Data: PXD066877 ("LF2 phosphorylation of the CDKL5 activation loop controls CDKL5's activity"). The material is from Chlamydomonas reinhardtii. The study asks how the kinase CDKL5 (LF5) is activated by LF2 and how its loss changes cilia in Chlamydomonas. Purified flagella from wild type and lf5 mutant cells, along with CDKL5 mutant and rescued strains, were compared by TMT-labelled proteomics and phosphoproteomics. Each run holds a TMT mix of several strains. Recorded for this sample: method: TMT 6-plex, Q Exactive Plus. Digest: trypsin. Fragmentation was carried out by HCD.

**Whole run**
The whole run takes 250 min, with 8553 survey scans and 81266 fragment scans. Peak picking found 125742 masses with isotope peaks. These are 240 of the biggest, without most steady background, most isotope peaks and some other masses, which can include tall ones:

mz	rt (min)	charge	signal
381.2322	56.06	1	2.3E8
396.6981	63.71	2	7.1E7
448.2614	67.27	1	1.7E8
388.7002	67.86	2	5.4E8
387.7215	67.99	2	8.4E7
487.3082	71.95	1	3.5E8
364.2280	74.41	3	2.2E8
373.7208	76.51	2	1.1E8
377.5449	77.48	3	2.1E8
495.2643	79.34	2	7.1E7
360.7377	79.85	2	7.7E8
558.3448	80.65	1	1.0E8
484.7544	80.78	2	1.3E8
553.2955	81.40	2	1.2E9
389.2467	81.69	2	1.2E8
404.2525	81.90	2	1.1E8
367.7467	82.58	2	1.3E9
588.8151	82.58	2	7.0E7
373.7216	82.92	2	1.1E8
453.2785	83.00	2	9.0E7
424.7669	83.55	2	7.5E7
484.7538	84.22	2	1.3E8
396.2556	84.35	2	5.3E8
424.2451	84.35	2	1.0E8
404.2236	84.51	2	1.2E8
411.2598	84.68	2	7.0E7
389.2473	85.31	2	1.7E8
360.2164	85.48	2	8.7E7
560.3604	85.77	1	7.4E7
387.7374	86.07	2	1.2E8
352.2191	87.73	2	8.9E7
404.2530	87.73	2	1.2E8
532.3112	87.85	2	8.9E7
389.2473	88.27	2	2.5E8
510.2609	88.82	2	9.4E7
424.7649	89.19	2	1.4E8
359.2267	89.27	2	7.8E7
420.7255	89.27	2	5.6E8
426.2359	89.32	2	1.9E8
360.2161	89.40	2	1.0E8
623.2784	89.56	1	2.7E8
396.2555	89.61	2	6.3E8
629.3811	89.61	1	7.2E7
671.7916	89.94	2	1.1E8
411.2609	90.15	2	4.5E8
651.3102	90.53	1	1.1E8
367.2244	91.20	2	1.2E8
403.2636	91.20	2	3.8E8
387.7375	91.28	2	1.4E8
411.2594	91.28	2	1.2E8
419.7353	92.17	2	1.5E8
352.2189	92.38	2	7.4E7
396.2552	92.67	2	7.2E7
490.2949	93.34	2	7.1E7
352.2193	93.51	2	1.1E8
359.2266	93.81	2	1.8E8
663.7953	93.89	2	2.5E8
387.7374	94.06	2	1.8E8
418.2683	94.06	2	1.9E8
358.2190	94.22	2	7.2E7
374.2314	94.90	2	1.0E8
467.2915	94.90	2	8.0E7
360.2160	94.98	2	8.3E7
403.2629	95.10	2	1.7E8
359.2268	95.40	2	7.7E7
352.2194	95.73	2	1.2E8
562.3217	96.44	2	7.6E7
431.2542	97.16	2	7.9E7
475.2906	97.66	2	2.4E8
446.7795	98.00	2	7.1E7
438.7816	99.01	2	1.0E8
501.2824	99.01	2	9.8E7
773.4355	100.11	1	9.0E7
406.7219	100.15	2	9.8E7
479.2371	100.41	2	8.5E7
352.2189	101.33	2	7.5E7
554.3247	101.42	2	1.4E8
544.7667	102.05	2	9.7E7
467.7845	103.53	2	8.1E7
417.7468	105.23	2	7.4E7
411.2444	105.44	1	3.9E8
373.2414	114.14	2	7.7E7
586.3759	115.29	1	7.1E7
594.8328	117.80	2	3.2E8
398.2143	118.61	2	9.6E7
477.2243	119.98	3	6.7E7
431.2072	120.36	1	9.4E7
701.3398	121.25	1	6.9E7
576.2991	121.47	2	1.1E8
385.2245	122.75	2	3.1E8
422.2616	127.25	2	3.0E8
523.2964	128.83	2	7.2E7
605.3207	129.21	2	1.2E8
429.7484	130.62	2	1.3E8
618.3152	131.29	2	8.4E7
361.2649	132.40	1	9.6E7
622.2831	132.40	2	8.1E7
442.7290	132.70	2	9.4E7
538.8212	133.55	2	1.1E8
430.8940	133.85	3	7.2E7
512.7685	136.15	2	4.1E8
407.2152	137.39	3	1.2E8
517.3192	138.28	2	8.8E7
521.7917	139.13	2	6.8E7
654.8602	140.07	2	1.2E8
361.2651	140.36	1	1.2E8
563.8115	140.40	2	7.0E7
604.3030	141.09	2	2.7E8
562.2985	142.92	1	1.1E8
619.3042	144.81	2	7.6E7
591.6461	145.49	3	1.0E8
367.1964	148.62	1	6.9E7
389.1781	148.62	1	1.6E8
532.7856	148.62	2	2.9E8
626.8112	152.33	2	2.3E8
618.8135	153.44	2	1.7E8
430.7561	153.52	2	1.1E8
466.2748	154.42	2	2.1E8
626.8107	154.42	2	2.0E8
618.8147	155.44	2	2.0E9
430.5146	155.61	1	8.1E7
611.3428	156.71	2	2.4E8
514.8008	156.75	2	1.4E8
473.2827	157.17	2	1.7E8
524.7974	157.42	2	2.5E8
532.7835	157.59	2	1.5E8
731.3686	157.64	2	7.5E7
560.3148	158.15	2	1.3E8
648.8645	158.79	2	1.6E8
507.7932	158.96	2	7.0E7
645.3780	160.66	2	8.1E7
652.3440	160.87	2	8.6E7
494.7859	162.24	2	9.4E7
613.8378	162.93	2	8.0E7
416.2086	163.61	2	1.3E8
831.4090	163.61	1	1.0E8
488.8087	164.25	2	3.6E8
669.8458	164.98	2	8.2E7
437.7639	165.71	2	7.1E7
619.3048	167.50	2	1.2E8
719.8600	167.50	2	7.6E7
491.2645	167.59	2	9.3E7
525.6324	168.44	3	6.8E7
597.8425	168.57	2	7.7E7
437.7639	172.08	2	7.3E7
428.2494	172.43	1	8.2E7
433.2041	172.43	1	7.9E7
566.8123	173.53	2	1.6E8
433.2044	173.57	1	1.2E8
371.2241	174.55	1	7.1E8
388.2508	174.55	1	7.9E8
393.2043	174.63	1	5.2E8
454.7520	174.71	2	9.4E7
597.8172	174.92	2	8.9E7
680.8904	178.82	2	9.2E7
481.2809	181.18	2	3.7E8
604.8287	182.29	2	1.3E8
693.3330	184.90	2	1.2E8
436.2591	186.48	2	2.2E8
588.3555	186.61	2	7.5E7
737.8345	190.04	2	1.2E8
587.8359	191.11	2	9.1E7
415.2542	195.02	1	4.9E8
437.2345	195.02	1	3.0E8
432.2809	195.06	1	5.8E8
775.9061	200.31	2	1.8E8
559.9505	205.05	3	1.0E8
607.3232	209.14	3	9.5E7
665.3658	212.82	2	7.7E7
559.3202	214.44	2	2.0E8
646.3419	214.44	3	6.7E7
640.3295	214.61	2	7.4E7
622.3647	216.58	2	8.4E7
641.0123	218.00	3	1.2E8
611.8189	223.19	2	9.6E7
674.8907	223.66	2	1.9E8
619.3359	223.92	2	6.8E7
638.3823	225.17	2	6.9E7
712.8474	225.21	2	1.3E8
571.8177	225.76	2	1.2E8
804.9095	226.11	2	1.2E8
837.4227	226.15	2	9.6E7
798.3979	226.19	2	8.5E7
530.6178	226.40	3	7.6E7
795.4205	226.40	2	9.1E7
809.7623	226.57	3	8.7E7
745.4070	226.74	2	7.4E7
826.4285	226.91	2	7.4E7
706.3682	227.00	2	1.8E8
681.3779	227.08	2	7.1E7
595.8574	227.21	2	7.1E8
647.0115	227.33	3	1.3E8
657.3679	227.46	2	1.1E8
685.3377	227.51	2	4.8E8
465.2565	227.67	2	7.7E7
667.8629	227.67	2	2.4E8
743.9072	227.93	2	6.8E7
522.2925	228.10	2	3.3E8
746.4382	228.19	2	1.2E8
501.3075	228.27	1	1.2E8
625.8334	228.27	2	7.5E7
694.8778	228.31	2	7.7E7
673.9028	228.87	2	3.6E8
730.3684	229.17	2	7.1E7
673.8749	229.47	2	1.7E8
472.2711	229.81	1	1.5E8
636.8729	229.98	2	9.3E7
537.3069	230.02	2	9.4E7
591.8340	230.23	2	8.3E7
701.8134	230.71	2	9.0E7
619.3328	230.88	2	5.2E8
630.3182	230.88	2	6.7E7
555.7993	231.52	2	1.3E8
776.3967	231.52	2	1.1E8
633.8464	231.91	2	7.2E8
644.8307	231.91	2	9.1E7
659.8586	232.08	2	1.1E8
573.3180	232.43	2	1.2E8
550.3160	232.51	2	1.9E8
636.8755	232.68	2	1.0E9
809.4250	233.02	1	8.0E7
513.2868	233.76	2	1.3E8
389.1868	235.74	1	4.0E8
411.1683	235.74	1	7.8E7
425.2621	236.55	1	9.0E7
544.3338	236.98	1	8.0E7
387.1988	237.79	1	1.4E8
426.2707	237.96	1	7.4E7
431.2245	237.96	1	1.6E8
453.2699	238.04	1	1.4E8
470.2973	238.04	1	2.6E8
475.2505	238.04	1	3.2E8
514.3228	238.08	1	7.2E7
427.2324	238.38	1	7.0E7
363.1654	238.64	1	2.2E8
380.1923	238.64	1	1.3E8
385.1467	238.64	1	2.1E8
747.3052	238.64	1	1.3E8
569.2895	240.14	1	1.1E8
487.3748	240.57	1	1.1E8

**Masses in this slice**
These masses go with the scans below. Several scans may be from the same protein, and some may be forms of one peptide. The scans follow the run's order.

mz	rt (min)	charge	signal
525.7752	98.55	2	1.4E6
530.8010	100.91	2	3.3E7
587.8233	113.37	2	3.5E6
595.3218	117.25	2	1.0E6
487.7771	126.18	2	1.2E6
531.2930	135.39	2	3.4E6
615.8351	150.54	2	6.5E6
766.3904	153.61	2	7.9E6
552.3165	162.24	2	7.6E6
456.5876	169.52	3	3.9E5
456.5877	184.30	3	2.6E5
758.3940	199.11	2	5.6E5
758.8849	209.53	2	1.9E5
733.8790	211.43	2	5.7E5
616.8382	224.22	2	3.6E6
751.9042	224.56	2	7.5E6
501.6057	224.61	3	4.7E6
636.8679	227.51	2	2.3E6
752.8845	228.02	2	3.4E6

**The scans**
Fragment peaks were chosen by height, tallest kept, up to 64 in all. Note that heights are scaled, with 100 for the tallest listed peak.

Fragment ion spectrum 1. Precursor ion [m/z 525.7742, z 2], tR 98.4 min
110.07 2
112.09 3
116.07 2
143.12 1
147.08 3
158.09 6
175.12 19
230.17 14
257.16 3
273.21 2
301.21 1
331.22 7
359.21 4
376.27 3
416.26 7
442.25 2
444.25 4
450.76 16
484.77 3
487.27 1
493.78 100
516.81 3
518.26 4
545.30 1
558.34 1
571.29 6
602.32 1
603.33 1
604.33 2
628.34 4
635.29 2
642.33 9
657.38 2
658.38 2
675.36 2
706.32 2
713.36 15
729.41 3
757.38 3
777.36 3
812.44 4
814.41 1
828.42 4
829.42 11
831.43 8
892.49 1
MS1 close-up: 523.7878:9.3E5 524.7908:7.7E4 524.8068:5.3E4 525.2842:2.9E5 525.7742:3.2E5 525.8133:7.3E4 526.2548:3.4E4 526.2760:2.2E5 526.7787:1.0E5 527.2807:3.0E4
Ion assignments: 175.12 y1; 416.26 y4; 545.30 y5; 359.21 b1; 635.29 b3; 706.32 b4; 777.36 b5; 158.09 y1-NH3; 257.16 y2-NH3; 628.34 y6-CH4SO; 442.25 b2-CH4SO; 571.29 b3-CH4SO; 642.33 b4-CH4SO; 713.36 b5-CH4SO; 331.22 a1; 493.78 p-CH4SO++; 112.09 imm(R-NH3); 230.17 cleaved tag
Match: (+229.16)-EM(+15.99)EAAVR, probability 0.90

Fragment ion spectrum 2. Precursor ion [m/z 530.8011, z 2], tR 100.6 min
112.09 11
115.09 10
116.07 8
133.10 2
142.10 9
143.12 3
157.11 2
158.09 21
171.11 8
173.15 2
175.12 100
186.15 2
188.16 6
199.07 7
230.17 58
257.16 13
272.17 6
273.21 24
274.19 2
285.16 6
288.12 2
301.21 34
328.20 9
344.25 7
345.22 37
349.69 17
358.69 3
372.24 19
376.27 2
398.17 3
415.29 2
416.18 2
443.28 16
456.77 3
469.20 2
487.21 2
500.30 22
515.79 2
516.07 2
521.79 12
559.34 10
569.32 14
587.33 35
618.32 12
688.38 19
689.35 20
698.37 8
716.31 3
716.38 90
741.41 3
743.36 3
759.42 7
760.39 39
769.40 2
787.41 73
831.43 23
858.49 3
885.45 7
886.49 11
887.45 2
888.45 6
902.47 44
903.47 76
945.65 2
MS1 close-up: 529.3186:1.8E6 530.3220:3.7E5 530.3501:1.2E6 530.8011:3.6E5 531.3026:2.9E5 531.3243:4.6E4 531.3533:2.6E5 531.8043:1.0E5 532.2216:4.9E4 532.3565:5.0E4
Ion assignments: 175.12 y1; 274.19 y2; 345.22 y3; 618.32 y6; 689.35 y7; 760.39 y8; 301.21 b1; 372.24 b2; 443.28 b3; 500.30 b4; 587.33 b5; 716.38 b6; 787.41 b7; 886.49 b8; 157.11 y1-H2O; 158.09 y1-NH3; 257.16 y2-NH3; 328.20 y3-NH3; 743.36 y8-NH3; 569.32 b5-H2O; 698.37 b6-H2O; 769.40 b7-H2O; 273.21 a1; 344.25 a2; 415.29 a3; 559.34 a5; 688.38 a6; 759.42 a7; 858.49 a8; 521.79 p-H2O++; 143.12 int. AV-CO; 171.11 int. AV; 288.12 int. SEA; 112.09 imm(R-NH3); 230.17 cleaved tag
Match: (+229.16)-AAAGSEAVR, probability 0.99

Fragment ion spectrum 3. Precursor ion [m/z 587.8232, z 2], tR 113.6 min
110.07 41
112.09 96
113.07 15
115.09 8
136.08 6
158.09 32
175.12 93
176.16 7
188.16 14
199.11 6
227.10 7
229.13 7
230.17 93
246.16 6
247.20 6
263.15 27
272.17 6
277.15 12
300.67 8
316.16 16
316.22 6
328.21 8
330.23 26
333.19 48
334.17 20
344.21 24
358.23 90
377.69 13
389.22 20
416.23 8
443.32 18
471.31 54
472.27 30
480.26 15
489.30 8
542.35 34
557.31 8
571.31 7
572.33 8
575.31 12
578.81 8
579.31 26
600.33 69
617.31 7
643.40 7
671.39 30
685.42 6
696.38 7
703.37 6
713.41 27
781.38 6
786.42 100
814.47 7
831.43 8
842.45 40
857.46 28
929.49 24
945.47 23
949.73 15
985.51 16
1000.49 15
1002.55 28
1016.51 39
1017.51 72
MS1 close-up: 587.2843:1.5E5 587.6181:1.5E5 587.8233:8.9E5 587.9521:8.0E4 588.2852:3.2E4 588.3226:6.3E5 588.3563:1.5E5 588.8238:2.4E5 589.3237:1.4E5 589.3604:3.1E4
Ion assignments: 175.12 y1; 246.16 y2; 333.19 y3; 575.31 y5; 703.37 y6; 831.43 y7; 344.21 b1; 472.27 b2; 600.33 b3; 713.41 b4; 842.45 b5; 929.49 b6; 158.09 y1-NH3; 229.13 y2-NH3; 316.16 y3-NH3; 696.38 b4-NH3; 316.22 a1; 572.33 a3; 685.42 a4; 814.47 a5; 578.81 p-H2O++; 579.31 p-NH3++; 112.09 imm(R-NH3); 230.17 cleaved tag
Match: (+229.16)-NQQLESAR, probability 0.99

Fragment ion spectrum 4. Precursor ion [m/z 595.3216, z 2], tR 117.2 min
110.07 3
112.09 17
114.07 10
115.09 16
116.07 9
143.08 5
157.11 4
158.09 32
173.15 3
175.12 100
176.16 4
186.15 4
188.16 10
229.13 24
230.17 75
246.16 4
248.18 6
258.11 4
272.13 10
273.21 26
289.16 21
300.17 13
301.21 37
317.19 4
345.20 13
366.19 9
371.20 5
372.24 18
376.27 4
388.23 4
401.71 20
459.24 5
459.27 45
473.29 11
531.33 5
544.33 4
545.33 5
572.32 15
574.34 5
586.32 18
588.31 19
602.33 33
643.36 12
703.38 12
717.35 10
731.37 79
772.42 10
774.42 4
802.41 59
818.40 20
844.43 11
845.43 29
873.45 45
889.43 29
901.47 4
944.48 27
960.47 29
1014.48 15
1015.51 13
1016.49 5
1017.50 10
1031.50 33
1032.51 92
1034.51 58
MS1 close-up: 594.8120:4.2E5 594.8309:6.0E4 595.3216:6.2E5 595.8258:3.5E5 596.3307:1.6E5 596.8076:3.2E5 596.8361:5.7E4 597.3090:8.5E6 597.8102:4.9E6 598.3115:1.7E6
Ion assignments: 175.12 y1; 246.16 y2; 317.19 y3; 388.23 y4; 459.27 y5; 588.31 y6; 717.35 y7; 818.40 y8; 889.43 y9; 301.21 b1; 372.24 b2; 473.29 b3; 602.33 b4; 731.37 b5; 802.41 b6; 873.45 b7; 944.48 b8; 157.11 y1-H2O; 158.09 y1-NH3; 229.13 y2-NH3; 300.17 y3-NH3; 371.20 y4-NH3; 273.21 a1; 574.34 a4; 703.38 a5; 774.42 a6; 586.32 p-H2O++; 115.09 int. AA-CO; 143.08 int. AA; 112.09 imm(R-NH3); 230.17 cleaved tag
Match: (+229.16)-AATEEAAAAR, probability 0.99

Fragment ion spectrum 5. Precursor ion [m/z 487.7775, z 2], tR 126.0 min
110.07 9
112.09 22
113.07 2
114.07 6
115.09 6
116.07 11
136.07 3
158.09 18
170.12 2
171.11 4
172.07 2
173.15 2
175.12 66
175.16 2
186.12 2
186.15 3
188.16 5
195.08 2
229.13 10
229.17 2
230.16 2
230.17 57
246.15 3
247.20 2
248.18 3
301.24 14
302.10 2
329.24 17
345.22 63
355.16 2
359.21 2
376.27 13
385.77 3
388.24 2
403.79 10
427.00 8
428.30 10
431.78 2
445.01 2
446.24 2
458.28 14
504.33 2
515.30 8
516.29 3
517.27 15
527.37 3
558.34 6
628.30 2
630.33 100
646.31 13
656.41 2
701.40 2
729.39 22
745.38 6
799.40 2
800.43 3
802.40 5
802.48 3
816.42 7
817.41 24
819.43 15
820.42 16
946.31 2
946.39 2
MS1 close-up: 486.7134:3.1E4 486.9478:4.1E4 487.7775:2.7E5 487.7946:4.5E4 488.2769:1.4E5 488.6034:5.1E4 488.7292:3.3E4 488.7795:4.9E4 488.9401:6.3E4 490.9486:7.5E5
Ion assignments: 175.12 y1; 246.15 y2; 345.22 y3; 517.27 y5; 646.31 y6; 329.24 b1; 458.28 b2; 515.30 b3; 630.33 b4; 729.39 b5; 800.43 b6; 158.09 y1-NH3; 229.13 y2-NH3; 628.30 y6-H2O; 301.24 a1; 701.40 a5; 171.11 int. VA; 302.10 int. EGD; 112.09 imm(R-NH3); 230.17 cleaved tag
Match: (+229.16)-VEGDVAR, probability 0.90

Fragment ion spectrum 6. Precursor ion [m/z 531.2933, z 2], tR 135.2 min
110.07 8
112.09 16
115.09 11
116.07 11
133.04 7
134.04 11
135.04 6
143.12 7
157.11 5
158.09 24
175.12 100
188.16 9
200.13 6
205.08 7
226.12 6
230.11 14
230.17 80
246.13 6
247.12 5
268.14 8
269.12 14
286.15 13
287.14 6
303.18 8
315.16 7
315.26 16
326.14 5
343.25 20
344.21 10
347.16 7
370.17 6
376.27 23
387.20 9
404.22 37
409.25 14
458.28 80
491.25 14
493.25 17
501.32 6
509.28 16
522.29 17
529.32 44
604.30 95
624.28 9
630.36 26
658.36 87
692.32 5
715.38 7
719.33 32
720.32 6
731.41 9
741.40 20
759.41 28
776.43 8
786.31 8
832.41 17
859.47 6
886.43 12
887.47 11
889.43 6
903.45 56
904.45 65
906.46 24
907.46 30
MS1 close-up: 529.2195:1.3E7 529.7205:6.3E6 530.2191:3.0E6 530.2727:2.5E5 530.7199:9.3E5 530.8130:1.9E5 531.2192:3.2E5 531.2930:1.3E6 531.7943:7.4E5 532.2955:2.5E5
Ion assignments: 175.12 y1; 303.18 y2; 404.22 y3; 604.30 y5; 719.33 y6; 343.25 b1; 458.28 b2; 529.32 b3; 658.36 b4; 759.41 b5; 887.47 b6; 157.11 y1-H2O; 158.09 y1-NH3; 286.15 y2-NH3; 387.20 y3-NH3; 741.40 b5-H2O; 315.26 a1; 501.32 a3; 630.36 a4; 731.41 a5; 859.47 a6; 522.29 p-H2O++; 230.11 int. TQ; 112.09 imm(R-NH3); 230.17 cleaved tag
Match: (+229.16)-LDAETQR, probability 0.99

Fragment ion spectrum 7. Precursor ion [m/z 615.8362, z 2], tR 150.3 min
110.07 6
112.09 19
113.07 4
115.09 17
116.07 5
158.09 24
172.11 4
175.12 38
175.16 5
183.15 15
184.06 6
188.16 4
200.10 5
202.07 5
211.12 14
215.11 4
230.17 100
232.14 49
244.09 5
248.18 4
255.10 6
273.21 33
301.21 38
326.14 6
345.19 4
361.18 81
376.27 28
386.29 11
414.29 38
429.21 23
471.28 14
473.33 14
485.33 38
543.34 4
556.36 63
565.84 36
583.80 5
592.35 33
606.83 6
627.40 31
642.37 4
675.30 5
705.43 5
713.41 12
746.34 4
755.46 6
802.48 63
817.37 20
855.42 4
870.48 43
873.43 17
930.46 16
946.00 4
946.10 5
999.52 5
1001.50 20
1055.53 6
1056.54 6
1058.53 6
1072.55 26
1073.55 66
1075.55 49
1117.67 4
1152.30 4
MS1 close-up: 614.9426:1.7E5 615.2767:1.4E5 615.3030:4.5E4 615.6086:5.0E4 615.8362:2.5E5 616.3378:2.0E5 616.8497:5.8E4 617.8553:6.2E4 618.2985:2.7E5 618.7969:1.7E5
Ion assignments: 175.12 y1; 232.14 y2; 361.18 y3; 675.30 y6; 746.34 y7; 817.37 y8; 930.46 y9; 301.21 b1; 414.29 b2; 485.33 b3; 556.36 b4; 627.40 b5; 755.46 b6; 870.48 b7; 999.52 b8; 158.09 y1-NH3; 215.11 y2-NH3; 273.21 a1; 386.29 a2; 606.83 p-H2O++; 172.11 int. AQ-CO; 200.10 int. AQ; 244.09 int. QD; 112.09 imm(R-NH3); 230.17 cleaved tag
Match: (+229.16)-ALAAAQDEGR, probability 0.99

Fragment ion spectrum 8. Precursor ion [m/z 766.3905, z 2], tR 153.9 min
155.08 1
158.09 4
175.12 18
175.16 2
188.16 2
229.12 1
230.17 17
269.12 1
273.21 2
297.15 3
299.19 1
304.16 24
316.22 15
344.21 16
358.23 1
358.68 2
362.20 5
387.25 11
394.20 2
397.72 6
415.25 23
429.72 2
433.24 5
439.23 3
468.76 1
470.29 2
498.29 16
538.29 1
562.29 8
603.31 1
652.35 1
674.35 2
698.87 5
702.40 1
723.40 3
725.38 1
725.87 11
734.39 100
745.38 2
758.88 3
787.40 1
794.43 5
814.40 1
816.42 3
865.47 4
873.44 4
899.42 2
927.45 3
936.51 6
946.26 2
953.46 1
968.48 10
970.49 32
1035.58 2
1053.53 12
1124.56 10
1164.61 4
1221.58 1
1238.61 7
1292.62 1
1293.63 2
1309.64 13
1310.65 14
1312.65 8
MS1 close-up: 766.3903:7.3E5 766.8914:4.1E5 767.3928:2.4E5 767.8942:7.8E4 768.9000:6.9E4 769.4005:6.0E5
Ion assignments: 175.12 y1; 304.16 y2; 603.31 y5; 674.35 y6; 745.38 y7; 816.42 y8; 873.44 y9; 970.49 y10; 344.21 b1; 415.25 b2; 562.29 b3; 787.40 b6; 158.09 y1-NH3; 953.46 y10-NH3; 1053.53 y11-CH4SO; 1124.56 y12-CH4SO; 498.29 b3-CH4SO; 723.40 b6-CH4SO; 794.43 b7-CH4SO; 865.47 b8-CH4SO; 936.51 b9-CH4SO; 1035.58 b10-CH4SO; 1164.61 b11-CH4SO; 316.22 a1; 387.25 a2; 734.39 p-CH4SO++; 297.15 int. PGAA; 439.23 int. PGAAAA; 230.17 cleaved tag
Match: (+229.16)-NAM(+15.99)PGAAAAVEER, probability 0.99

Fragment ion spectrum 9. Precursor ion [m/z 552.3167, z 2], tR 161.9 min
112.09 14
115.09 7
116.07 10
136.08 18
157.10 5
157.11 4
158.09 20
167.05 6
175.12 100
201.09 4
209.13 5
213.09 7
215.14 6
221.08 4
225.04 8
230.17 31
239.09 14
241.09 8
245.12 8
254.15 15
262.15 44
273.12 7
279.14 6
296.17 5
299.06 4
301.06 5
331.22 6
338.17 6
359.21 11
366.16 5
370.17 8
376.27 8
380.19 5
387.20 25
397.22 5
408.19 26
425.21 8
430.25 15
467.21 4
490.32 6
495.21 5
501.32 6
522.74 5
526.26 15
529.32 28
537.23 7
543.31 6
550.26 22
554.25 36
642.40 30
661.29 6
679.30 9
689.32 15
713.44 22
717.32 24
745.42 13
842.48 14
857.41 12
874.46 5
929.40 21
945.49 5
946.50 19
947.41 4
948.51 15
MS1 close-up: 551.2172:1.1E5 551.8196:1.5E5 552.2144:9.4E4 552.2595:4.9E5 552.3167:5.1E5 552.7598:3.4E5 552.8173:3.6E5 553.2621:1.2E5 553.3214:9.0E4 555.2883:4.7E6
Ion assignments: 175.12 y1; 262.15 y2; 745.42 y7; 359.21 b1; 430.25 b2; 529.32 b3; 642.40 b4; 713.44 b5; 842.48 b6; 157.11 y1-H2O; 158.09 y1-NH3; 245.12 y2-NH3; 331.22 a1; 501.32 a3; 543.31 p-H2O++; 112.09 imm(R-NH3); 230.17 cleaved tag
Match: (+229.16)-EAVLAESR, probability 0.99

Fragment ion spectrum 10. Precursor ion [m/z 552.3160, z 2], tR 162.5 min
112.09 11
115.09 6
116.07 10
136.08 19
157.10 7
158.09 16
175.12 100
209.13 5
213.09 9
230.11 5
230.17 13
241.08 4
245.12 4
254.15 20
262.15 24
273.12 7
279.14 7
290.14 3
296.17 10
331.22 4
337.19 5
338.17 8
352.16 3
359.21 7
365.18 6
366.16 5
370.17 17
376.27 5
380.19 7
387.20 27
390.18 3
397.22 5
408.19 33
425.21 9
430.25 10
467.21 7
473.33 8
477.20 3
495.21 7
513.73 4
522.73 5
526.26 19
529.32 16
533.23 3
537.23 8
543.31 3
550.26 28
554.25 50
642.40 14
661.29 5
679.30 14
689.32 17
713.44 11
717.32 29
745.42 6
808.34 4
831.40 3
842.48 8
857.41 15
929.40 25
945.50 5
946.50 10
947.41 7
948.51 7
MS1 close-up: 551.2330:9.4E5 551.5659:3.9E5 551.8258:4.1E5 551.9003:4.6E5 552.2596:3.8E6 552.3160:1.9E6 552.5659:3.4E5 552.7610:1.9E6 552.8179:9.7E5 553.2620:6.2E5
The same precursor as scan 9. The peaks in common include that scan's b2, b3, b4, b5, b6, y1, y2 and y7.
Ion assignments: 175.12 y1; 262.15 y2; 745.42 y7; 359.21 b1; 430.25 b2; 529.32 b3; 642.40 b4; 713.44 b5; 842.48 b6; 158.09 y1-NH3; 245.12 y2-NH3; 331.22 a1; 543.31 p-H2O++; 112.09 imm(R-NH3); 230.17 cleaved tag
Match: (+229.16)-EAVLAESR, probability 0.99

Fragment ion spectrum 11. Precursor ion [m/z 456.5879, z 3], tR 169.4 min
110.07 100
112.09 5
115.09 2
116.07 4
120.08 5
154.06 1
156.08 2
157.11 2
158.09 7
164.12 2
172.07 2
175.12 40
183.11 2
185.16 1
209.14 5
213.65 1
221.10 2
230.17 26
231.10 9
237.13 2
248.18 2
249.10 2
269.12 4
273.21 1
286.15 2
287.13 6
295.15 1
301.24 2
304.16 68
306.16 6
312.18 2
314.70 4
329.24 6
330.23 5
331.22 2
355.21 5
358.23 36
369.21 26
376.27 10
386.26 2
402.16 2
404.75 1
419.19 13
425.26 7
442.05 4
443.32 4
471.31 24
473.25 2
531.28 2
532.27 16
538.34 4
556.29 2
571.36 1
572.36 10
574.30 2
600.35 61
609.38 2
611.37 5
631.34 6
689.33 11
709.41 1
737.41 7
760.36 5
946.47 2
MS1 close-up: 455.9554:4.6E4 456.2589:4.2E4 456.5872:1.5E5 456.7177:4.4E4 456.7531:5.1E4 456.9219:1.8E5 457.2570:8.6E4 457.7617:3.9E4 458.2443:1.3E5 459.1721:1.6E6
Ion assignments: 175.12 y1; 304.16 y2; 419.19 y3; 532.27 y4; 631.34 y5; 358.23 b1; 471.31 b2; 600.35 b3; 737.41 b4; 369.21 b4++; 157.11 y1-H2O; 158.09 y1-NH3; 286.15 y2-H2O; 287.13 y2-NH3; 402.16 y3-NH3; 330.23 a1; 443.32 a2; 572.36 a3; 709.41 a4; 209.14 int. HV-CO; 237.13 int. HV; 110.07 imm(H); 112.09 imm(R-NH3); 230.17 cleaved tag
Match: (+229.16)-QIEHVIN(+0.98)ER, probability 0.99

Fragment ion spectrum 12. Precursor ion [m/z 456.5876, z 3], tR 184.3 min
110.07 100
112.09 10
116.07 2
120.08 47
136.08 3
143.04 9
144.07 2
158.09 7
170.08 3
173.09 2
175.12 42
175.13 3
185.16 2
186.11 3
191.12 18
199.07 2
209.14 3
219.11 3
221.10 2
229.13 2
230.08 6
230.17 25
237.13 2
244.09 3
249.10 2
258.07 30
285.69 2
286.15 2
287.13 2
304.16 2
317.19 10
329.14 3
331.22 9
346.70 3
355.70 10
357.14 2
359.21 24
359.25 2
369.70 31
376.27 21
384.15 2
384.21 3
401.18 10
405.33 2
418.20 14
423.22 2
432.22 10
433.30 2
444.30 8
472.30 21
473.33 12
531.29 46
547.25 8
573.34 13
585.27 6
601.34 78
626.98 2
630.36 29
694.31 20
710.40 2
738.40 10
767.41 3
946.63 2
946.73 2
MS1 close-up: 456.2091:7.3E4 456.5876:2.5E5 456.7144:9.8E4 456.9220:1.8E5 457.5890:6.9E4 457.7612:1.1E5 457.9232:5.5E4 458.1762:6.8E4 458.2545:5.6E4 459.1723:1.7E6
Ion assignments: 175.12 y1; 304.16 y2; 418.20 y3; 531.29 y4; 630.36 y5; 767.41 y6; 384.21 y6++; 359.21 b1; 472.30 b2; 601.34 b3; 738.40 b4; 369.70 b4++; 158.09 y1-NH3; 286.15 y2-H2O; 287.13 y2-NH3; 401.18 y3-NH3; 331.22 a1; 444.30 a2; 573.34 a3; 710.40 a4; 209.14 int. HV-CO; 237.13 int. HV; 244.09 int. NE; 110.07 imm(H); 112.09 imm(R-NH3); 230.17 cleaved tag
Match: (+229.16)-Q(+0.98)IEHVINER, probability 0.99

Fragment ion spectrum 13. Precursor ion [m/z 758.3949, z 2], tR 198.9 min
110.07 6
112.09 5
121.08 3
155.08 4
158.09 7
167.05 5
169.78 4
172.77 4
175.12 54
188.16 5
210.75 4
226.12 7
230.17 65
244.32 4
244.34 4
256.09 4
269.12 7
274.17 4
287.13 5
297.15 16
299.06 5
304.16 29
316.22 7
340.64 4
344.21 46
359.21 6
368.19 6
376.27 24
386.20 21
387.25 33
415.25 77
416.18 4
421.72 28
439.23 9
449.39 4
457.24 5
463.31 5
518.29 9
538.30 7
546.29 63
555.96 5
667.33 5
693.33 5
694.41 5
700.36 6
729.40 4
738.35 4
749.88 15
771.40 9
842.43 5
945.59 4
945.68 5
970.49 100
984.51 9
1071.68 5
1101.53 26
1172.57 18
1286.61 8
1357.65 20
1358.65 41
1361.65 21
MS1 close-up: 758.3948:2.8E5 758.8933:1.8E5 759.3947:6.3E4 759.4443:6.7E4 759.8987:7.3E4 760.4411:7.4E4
Compared with scan 8, this peptide measures about 15.99 Da lighter. The peaks in common include scan 8's b1, b2, y1, y2 and y10. Moved by the same mass: that scan's b3 to 546.29, b6 to 771.40.
Ion assignments: 175.12 y1; 304.16 y2; 970.49 y10; 1101.53 y11; 1172.57 y12; 344.21 b1; 415.25 b2; 546.29 b3; 700.36 b5; 771.40 b6; 842.43 b7; 984.51 b9; 158.09 y1-NH3; 287.13 y2-NH3; 416.18 y3-NH3; 316.22 a1; 387.25 a2; 518.29 a3; 749.88 p-NH3++; 155.08 int. PG; 226.12 int. PGA; 297.15 int. PGAA; 368.19 int. PGAAA; 439.23 int. PGAAAA; 112.09 imm(R-NH3); 230.17 cleaved tag
Match: (+229.16)-NAMPGAAAAVEER, probability 0.99

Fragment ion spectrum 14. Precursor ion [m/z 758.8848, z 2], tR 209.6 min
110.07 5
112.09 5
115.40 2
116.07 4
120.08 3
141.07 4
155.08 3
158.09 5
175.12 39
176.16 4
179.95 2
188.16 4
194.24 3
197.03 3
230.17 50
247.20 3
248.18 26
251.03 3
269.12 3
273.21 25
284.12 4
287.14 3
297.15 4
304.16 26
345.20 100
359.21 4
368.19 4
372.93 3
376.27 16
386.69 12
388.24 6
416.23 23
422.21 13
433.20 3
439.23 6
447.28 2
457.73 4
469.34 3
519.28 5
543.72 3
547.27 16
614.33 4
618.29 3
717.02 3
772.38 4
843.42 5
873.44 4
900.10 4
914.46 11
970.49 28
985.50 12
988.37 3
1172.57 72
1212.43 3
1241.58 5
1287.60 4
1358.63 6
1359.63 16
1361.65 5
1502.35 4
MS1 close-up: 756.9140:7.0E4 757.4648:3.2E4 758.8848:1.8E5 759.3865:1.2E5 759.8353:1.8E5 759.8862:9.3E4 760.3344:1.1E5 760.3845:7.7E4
Relative to scan 13, the neutral mass is about 0.98 Da heavier. Recurring here: scan 13's y1, y2, y10 and y12. Moved by the same mass: scan 13's b1 to 345.20, b2 to 416.23, b3 to 547.27, b6 to 772.38, b7 to 843.42.
Ion assignments: 175.12 y1; 304.16 y2; 433.20 y3; 873.44 y9; 970.49 y10; 1172.57 y12; 345.20 b1; 416.23 b2; 547.27 b3; 772.38 b6; 843.42 b7; 914.46 b8; 985.50 b9; 158.09 y1-NH3; 287.14 y2-NH3; 388.24 a2; 519.28 a3; 155.08 int. PG; 297.15 int. PGAA; 368.19 int. PGAAA; 439.23 int. PGAAAA; 112.09 imm(R-NH3); 230.17 cleaved tag
Match: (+229.16)-N(+0.98)AMPGAAAAVEER, probability 0.99

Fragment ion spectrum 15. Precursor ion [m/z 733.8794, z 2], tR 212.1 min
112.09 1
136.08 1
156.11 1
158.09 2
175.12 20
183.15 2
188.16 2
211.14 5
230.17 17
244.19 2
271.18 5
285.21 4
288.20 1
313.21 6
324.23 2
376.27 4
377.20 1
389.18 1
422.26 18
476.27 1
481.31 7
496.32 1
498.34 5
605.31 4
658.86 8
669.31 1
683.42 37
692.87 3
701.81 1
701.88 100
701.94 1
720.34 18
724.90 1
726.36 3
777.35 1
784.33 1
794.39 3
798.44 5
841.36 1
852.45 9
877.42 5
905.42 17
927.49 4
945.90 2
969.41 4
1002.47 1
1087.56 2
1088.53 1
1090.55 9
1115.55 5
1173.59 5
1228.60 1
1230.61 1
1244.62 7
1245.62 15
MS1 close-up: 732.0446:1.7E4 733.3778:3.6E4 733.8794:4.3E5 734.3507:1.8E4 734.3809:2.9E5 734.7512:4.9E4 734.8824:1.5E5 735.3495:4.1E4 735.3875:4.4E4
Ion assignments: 175.12 y1; 288.20 y2; 498.34 y4; 683.42 y6; 798.44 y7; 927.49 y8; 1090.55 y9; 377.20 b1; 669.31 b3; 784.33 b4; 841.36 b5; 969.41 b6; 158.09 y1-NH3; 271.18 y2-NH3; 481.31 y4-NH3; 476.27 b2-CH4SO; 605.31 b3-CH4SO; 720.34 b4-CH4SO; 777.35 b5-CH4SO; 905.42 b6-CH4SO; 1002.47 b7-CH4SO; 1115.55 b8-CH4SO; 701.88 p-CH4SO++; 324.23 int. PLI; 112.09 imm(R-NH3); 136.08 imm(Y); 230.17 cleaved tag
Match: (+229.16)-M(+15.99)YEDGQPLIR, probability 0.99

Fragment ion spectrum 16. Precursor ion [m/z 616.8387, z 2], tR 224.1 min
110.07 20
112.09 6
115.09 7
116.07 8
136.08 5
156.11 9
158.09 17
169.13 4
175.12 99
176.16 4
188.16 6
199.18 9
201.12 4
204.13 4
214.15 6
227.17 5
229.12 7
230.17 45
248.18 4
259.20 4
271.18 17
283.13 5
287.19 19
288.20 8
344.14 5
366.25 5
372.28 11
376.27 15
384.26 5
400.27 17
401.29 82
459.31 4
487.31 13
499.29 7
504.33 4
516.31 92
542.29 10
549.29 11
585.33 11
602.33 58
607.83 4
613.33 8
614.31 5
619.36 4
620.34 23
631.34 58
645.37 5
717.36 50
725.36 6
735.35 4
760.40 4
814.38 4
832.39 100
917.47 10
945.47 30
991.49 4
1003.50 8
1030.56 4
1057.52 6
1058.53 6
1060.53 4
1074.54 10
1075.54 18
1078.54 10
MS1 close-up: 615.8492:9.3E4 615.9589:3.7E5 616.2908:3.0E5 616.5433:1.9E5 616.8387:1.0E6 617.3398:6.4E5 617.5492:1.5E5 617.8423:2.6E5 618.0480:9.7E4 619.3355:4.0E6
Ion assignments: 175.12 y1; 288.20 y2; 401.29 y3; 516.31 y4; 631.34 y5; 287.19 b1; 400.27 b2; 487.31 b3; 602.33 b4; 717.36 b5; 832.39 b6; 945.47 b7; 158.09 y1-NH3; 271.18 y2-NH3; 384.26 y3-NH3; 499.29 y4-NH3; 613.33 y5-H2O; 614.31 y5-NH3; 814.38 b6-H2O; 259.20 a1; 372.28 a2; 459.31 a3; 917.47 a7; 607.83 p-H2O++; 199.18 int. LI-CO; 201.12 int. LS; 227.17 int. LI; 229.12 int. DL; 344.14 int. N(+0.98)DL; 112.09 imm(R-NH3); 230.17 cleaved tag
Match: (+229.16)-GLSDN(+0.98)DLIR, probability 0.99

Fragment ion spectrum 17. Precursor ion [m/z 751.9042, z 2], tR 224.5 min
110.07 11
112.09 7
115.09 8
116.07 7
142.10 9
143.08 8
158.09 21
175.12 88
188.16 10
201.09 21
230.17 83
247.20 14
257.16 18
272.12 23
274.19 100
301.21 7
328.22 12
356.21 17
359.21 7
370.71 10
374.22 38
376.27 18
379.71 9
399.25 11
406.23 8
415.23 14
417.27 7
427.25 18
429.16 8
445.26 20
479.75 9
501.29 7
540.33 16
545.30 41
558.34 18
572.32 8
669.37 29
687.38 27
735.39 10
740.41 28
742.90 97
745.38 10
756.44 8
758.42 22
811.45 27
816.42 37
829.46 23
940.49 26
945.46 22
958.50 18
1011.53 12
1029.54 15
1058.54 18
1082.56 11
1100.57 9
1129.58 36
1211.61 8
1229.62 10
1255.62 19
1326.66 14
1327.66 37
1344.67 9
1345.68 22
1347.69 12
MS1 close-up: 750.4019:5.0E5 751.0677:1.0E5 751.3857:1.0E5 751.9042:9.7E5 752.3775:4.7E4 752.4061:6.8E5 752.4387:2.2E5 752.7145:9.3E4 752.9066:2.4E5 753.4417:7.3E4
Ion assignments: 175.12 y1; 301.21 b1; 501.29 b3; 572.32 b4; 756.44 b6; 158.09 y1-NH3; 742.90 p-H2O++; 112.09 imm(R-NH3); 230.17 cleaved tag
Match: (+229.16)-AAEALAAEETAAR, probability 0.75 / anything else, probability 0.25

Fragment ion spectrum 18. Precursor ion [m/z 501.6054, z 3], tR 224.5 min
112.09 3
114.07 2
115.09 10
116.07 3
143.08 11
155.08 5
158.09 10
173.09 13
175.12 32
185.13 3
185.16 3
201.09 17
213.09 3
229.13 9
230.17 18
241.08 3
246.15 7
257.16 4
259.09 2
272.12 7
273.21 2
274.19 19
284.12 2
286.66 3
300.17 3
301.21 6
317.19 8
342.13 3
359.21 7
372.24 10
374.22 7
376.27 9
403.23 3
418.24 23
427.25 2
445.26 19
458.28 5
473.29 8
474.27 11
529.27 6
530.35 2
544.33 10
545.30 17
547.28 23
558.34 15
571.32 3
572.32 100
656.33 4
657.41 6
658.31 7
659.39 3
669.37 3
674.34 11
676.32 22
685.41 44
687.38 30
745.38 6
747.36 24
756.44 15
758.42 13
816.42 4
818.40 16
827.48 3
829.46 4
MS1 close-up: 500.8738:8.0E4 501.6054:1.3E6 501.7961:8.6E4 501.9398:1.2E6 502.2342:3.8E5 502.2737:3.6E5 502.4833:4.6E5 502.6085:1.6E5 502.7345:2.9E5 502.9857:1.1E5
Ion assignments: 175.12 y1; 246.15 y2; 317.19 y3; 418.24 y4; 547.28 y5; 676.32 y6; 747.36 y7; 818.40 y8; 301.21 b1; 372.24 b2; 572.32 b4; 685.41 b5; 756.44 b6; 827.48 b7; 158.09 y1-NH3; 229.13 y2-NH3; 300.17 y3-NH3; 529.27 y5-H2O; 658.31 y6-H2O; 273.21 a1; 473.29 a3; 544.33 a4; 657.41 a5; 115.09 int. AA-CO; 143.08 int. AA; 155.08 int. TA-H2O; 173.09 int. TA; 185.13 int. AL; 201.09 int. AE; 241.08 int. EE-H2O; 259.09 int. EE; 272.12 int. AEA; 112.09 imm(R-NH3); 230.17 cleaved tag
Match: (+229.16)-AAEALAAEETAAR, probability 0.99

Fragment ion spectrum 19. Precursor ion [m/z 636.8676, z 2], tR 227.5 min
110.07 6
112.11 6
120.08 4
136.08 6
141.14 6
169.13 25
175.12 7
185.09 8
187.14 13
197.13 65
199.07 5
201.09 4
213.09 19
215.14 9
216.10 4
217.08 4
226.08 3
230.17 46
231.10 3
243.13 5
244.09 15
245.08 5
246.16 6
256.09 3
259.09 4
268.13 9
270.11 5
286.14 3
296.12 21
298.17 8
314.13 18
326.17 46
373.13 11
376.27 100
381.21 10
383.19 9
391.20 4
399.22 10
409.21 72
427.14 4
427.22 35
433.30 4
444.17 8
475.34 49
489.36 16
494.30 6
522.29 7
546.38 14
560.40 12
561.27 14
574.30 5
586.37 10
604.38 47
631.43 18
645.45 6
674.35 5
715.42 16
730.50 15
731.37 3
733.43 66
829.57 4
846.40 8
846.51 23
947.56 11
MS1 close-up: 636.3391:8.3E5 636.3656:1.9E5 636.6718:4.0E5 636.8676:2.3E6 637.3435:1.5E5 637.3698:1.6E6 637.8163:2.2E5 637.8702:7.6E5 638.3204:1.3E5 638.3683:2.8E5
Ion assignments: 376.27 y1; 489.36 y2; 560.40 y3; 631.43 y4; 730.50 y5; 829.57 y6; 244.09 b2; 373.13 b3; 444.17 b4; 226.08 b2-H2O; 427.14 b4-NH3; 216.10 a2; 399.22 int. EAVV; 230.17 cleaved tag
Match: NEEAVVAALK(+229.16), probability 0.90

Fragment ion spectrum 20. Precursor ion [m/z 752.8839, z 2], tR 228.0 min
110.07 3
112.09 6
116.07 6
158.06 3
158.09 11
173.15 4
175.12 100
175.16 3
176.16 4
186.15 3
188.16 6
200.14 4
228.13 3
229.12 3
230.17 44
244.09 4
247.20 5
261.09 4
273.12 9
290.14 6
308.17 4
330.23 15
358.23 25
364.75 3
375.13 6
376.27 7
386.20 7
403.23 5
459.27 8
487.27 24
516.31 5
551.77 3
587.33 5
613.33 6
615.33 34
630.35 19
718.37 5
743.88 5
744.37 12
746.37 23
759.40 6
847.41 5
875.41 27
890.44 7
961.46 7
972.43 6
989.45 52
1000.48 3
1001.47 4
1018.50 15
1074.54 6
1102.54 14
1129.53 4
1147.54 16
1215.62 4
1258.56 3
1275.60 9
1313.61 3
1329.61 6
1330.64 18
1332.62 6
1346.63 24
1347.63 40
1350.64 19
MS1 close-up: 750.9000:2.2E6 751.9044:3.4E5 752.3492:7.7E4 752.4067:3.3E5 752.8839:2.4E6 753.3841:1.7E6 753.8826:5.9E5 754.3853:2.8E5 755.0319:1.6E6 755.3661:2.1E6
Ion assignments: 175.12 y1; 290.14 y2; 403.23 y3; 516.31 y4; 630.35 y5; 759.40 y6; 890.44 y7; 1018.50 y8; 1147.54 y9; 358.23 b1; 487.27 b2; 615.33 b3; 746.37 b4; 875.41 b5; 989.45 b6; 1102.54 b7; 1215.62 b8; 1330.64 b9; 158.09 y1-NH3; 273.12 y2-NH3; 386.20 y3-NH3; 613.33 y5-NH3; 1000.48 y8-H2O; 1001.47 y8-NH3; 1129.53 y9-H2O; 972.43 b6-NH3; 1313.61 b9-NH3; 330.23 a1; 459.27 a2; 587.33 a3; 718.37 a4; 847.41 a5; 961.46 a6; 1074.54 a7; 743.88 p-H2O++; 744.37 p-NH3++; 200.14 int. NI-CO; 228.13 int. NI; 229.12 int. LD; 244.09 int. EN; 261.09 int. ME; 375.13 int. MEN; 112.09 imm(R-NH3); 230.17 cleaved tag
Match: (+229.16)-QEQMENILDR, probability 0.99

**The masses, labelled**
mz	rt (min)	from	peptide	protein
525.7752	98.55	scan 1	(+229.16)-EM(+15.99)EAAVR	Uncharacterized protein (A0A2K3CY58)
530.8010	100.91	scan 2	(+229.16)-AAAGSEAVR	CPKG1
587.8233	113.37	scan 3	(+229.16)-NQQLESAR	Uncharacterized protein (A0A2K3CY58)
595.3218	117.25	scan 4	(+229.16)-AATEEAAAAR	Uncharacterized protein (A0A2K3CY58)
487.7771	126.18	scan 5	(+229.16)-VEGDVAR	Uncharacterized protein (A0A2K3CY58)
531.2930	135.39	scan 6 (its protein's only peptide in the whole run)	(+229.16)-LDAETQR	ADP-ribosylation factor-like protein 2-binding protein (A0A2K3CNH1) (rests on one peptide)
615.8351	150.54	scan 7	(+229.16)-ALAAAQDEGR	Uncharacterized protein (A0A2K3CY58)
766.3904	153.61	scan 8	(+229.16)-NAM(+15.99)PGAAAAVEER	CPKG1
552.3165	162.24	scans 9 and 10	(+229.16)-EAVLAESR	Uncharacterized protein (A0A2K3CY58)
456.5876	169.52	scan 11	(+229.16)-QIEHVIN(+0.98)ER	CPKG1
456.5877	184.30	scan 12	(+229.16)-Q(+0.98)IEHVINER	CPKG1
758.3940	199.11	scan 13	(+229.16)-NAMPGAAAAVEER	CPKG1
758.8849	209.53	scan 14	(+229.16)-N(+0.98)AMPGAAAAVEER	CPKG1
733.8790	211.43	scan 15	(+229.16)-M(+15.99)YEDGQPLIR	CPKG1
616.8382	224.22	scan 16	(+229.16)-GLSDN(+0.98)DLIR	CPKG1
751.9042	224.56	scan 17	(+229.16)-AAEALAAEETAAR (uncertain)	Uncharacterized protein (A0A2K3CY58), if the peptide is right
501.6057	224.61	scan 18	(+229.16)-AAEALAAEETAAR	Uncharacterized protein (A0A2K3CY58)
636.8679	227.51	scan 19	NEEAVVAALK(+229.16)	CPKG1
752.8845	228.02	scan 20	(+229.16)-QEQMENILDR	CPKG1

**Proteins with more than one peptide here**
- Scans 1, 3, 4, 5, 7, 9, 10 and 18: 7 peptides of Uncharacterized protein (CHLRE_14g623350v5, A0A2K3CY58). These scans cover residues 129-135, 240-246, 254-274, 293-302, 304-313 and 322-329 of its 536 residues. Scan 17 may belong here too.
- Scans 2, 8, 11, 12, 13, 14, 15, 16, 19 and 20: 7 peptides of cGMP-dependent protein kinase (CPKG1, Q695H0). These scans cover residues 94-102, 305-313, 322-331, 433-442, 541-550, 681-693 and 744-752 of its 1027 residues.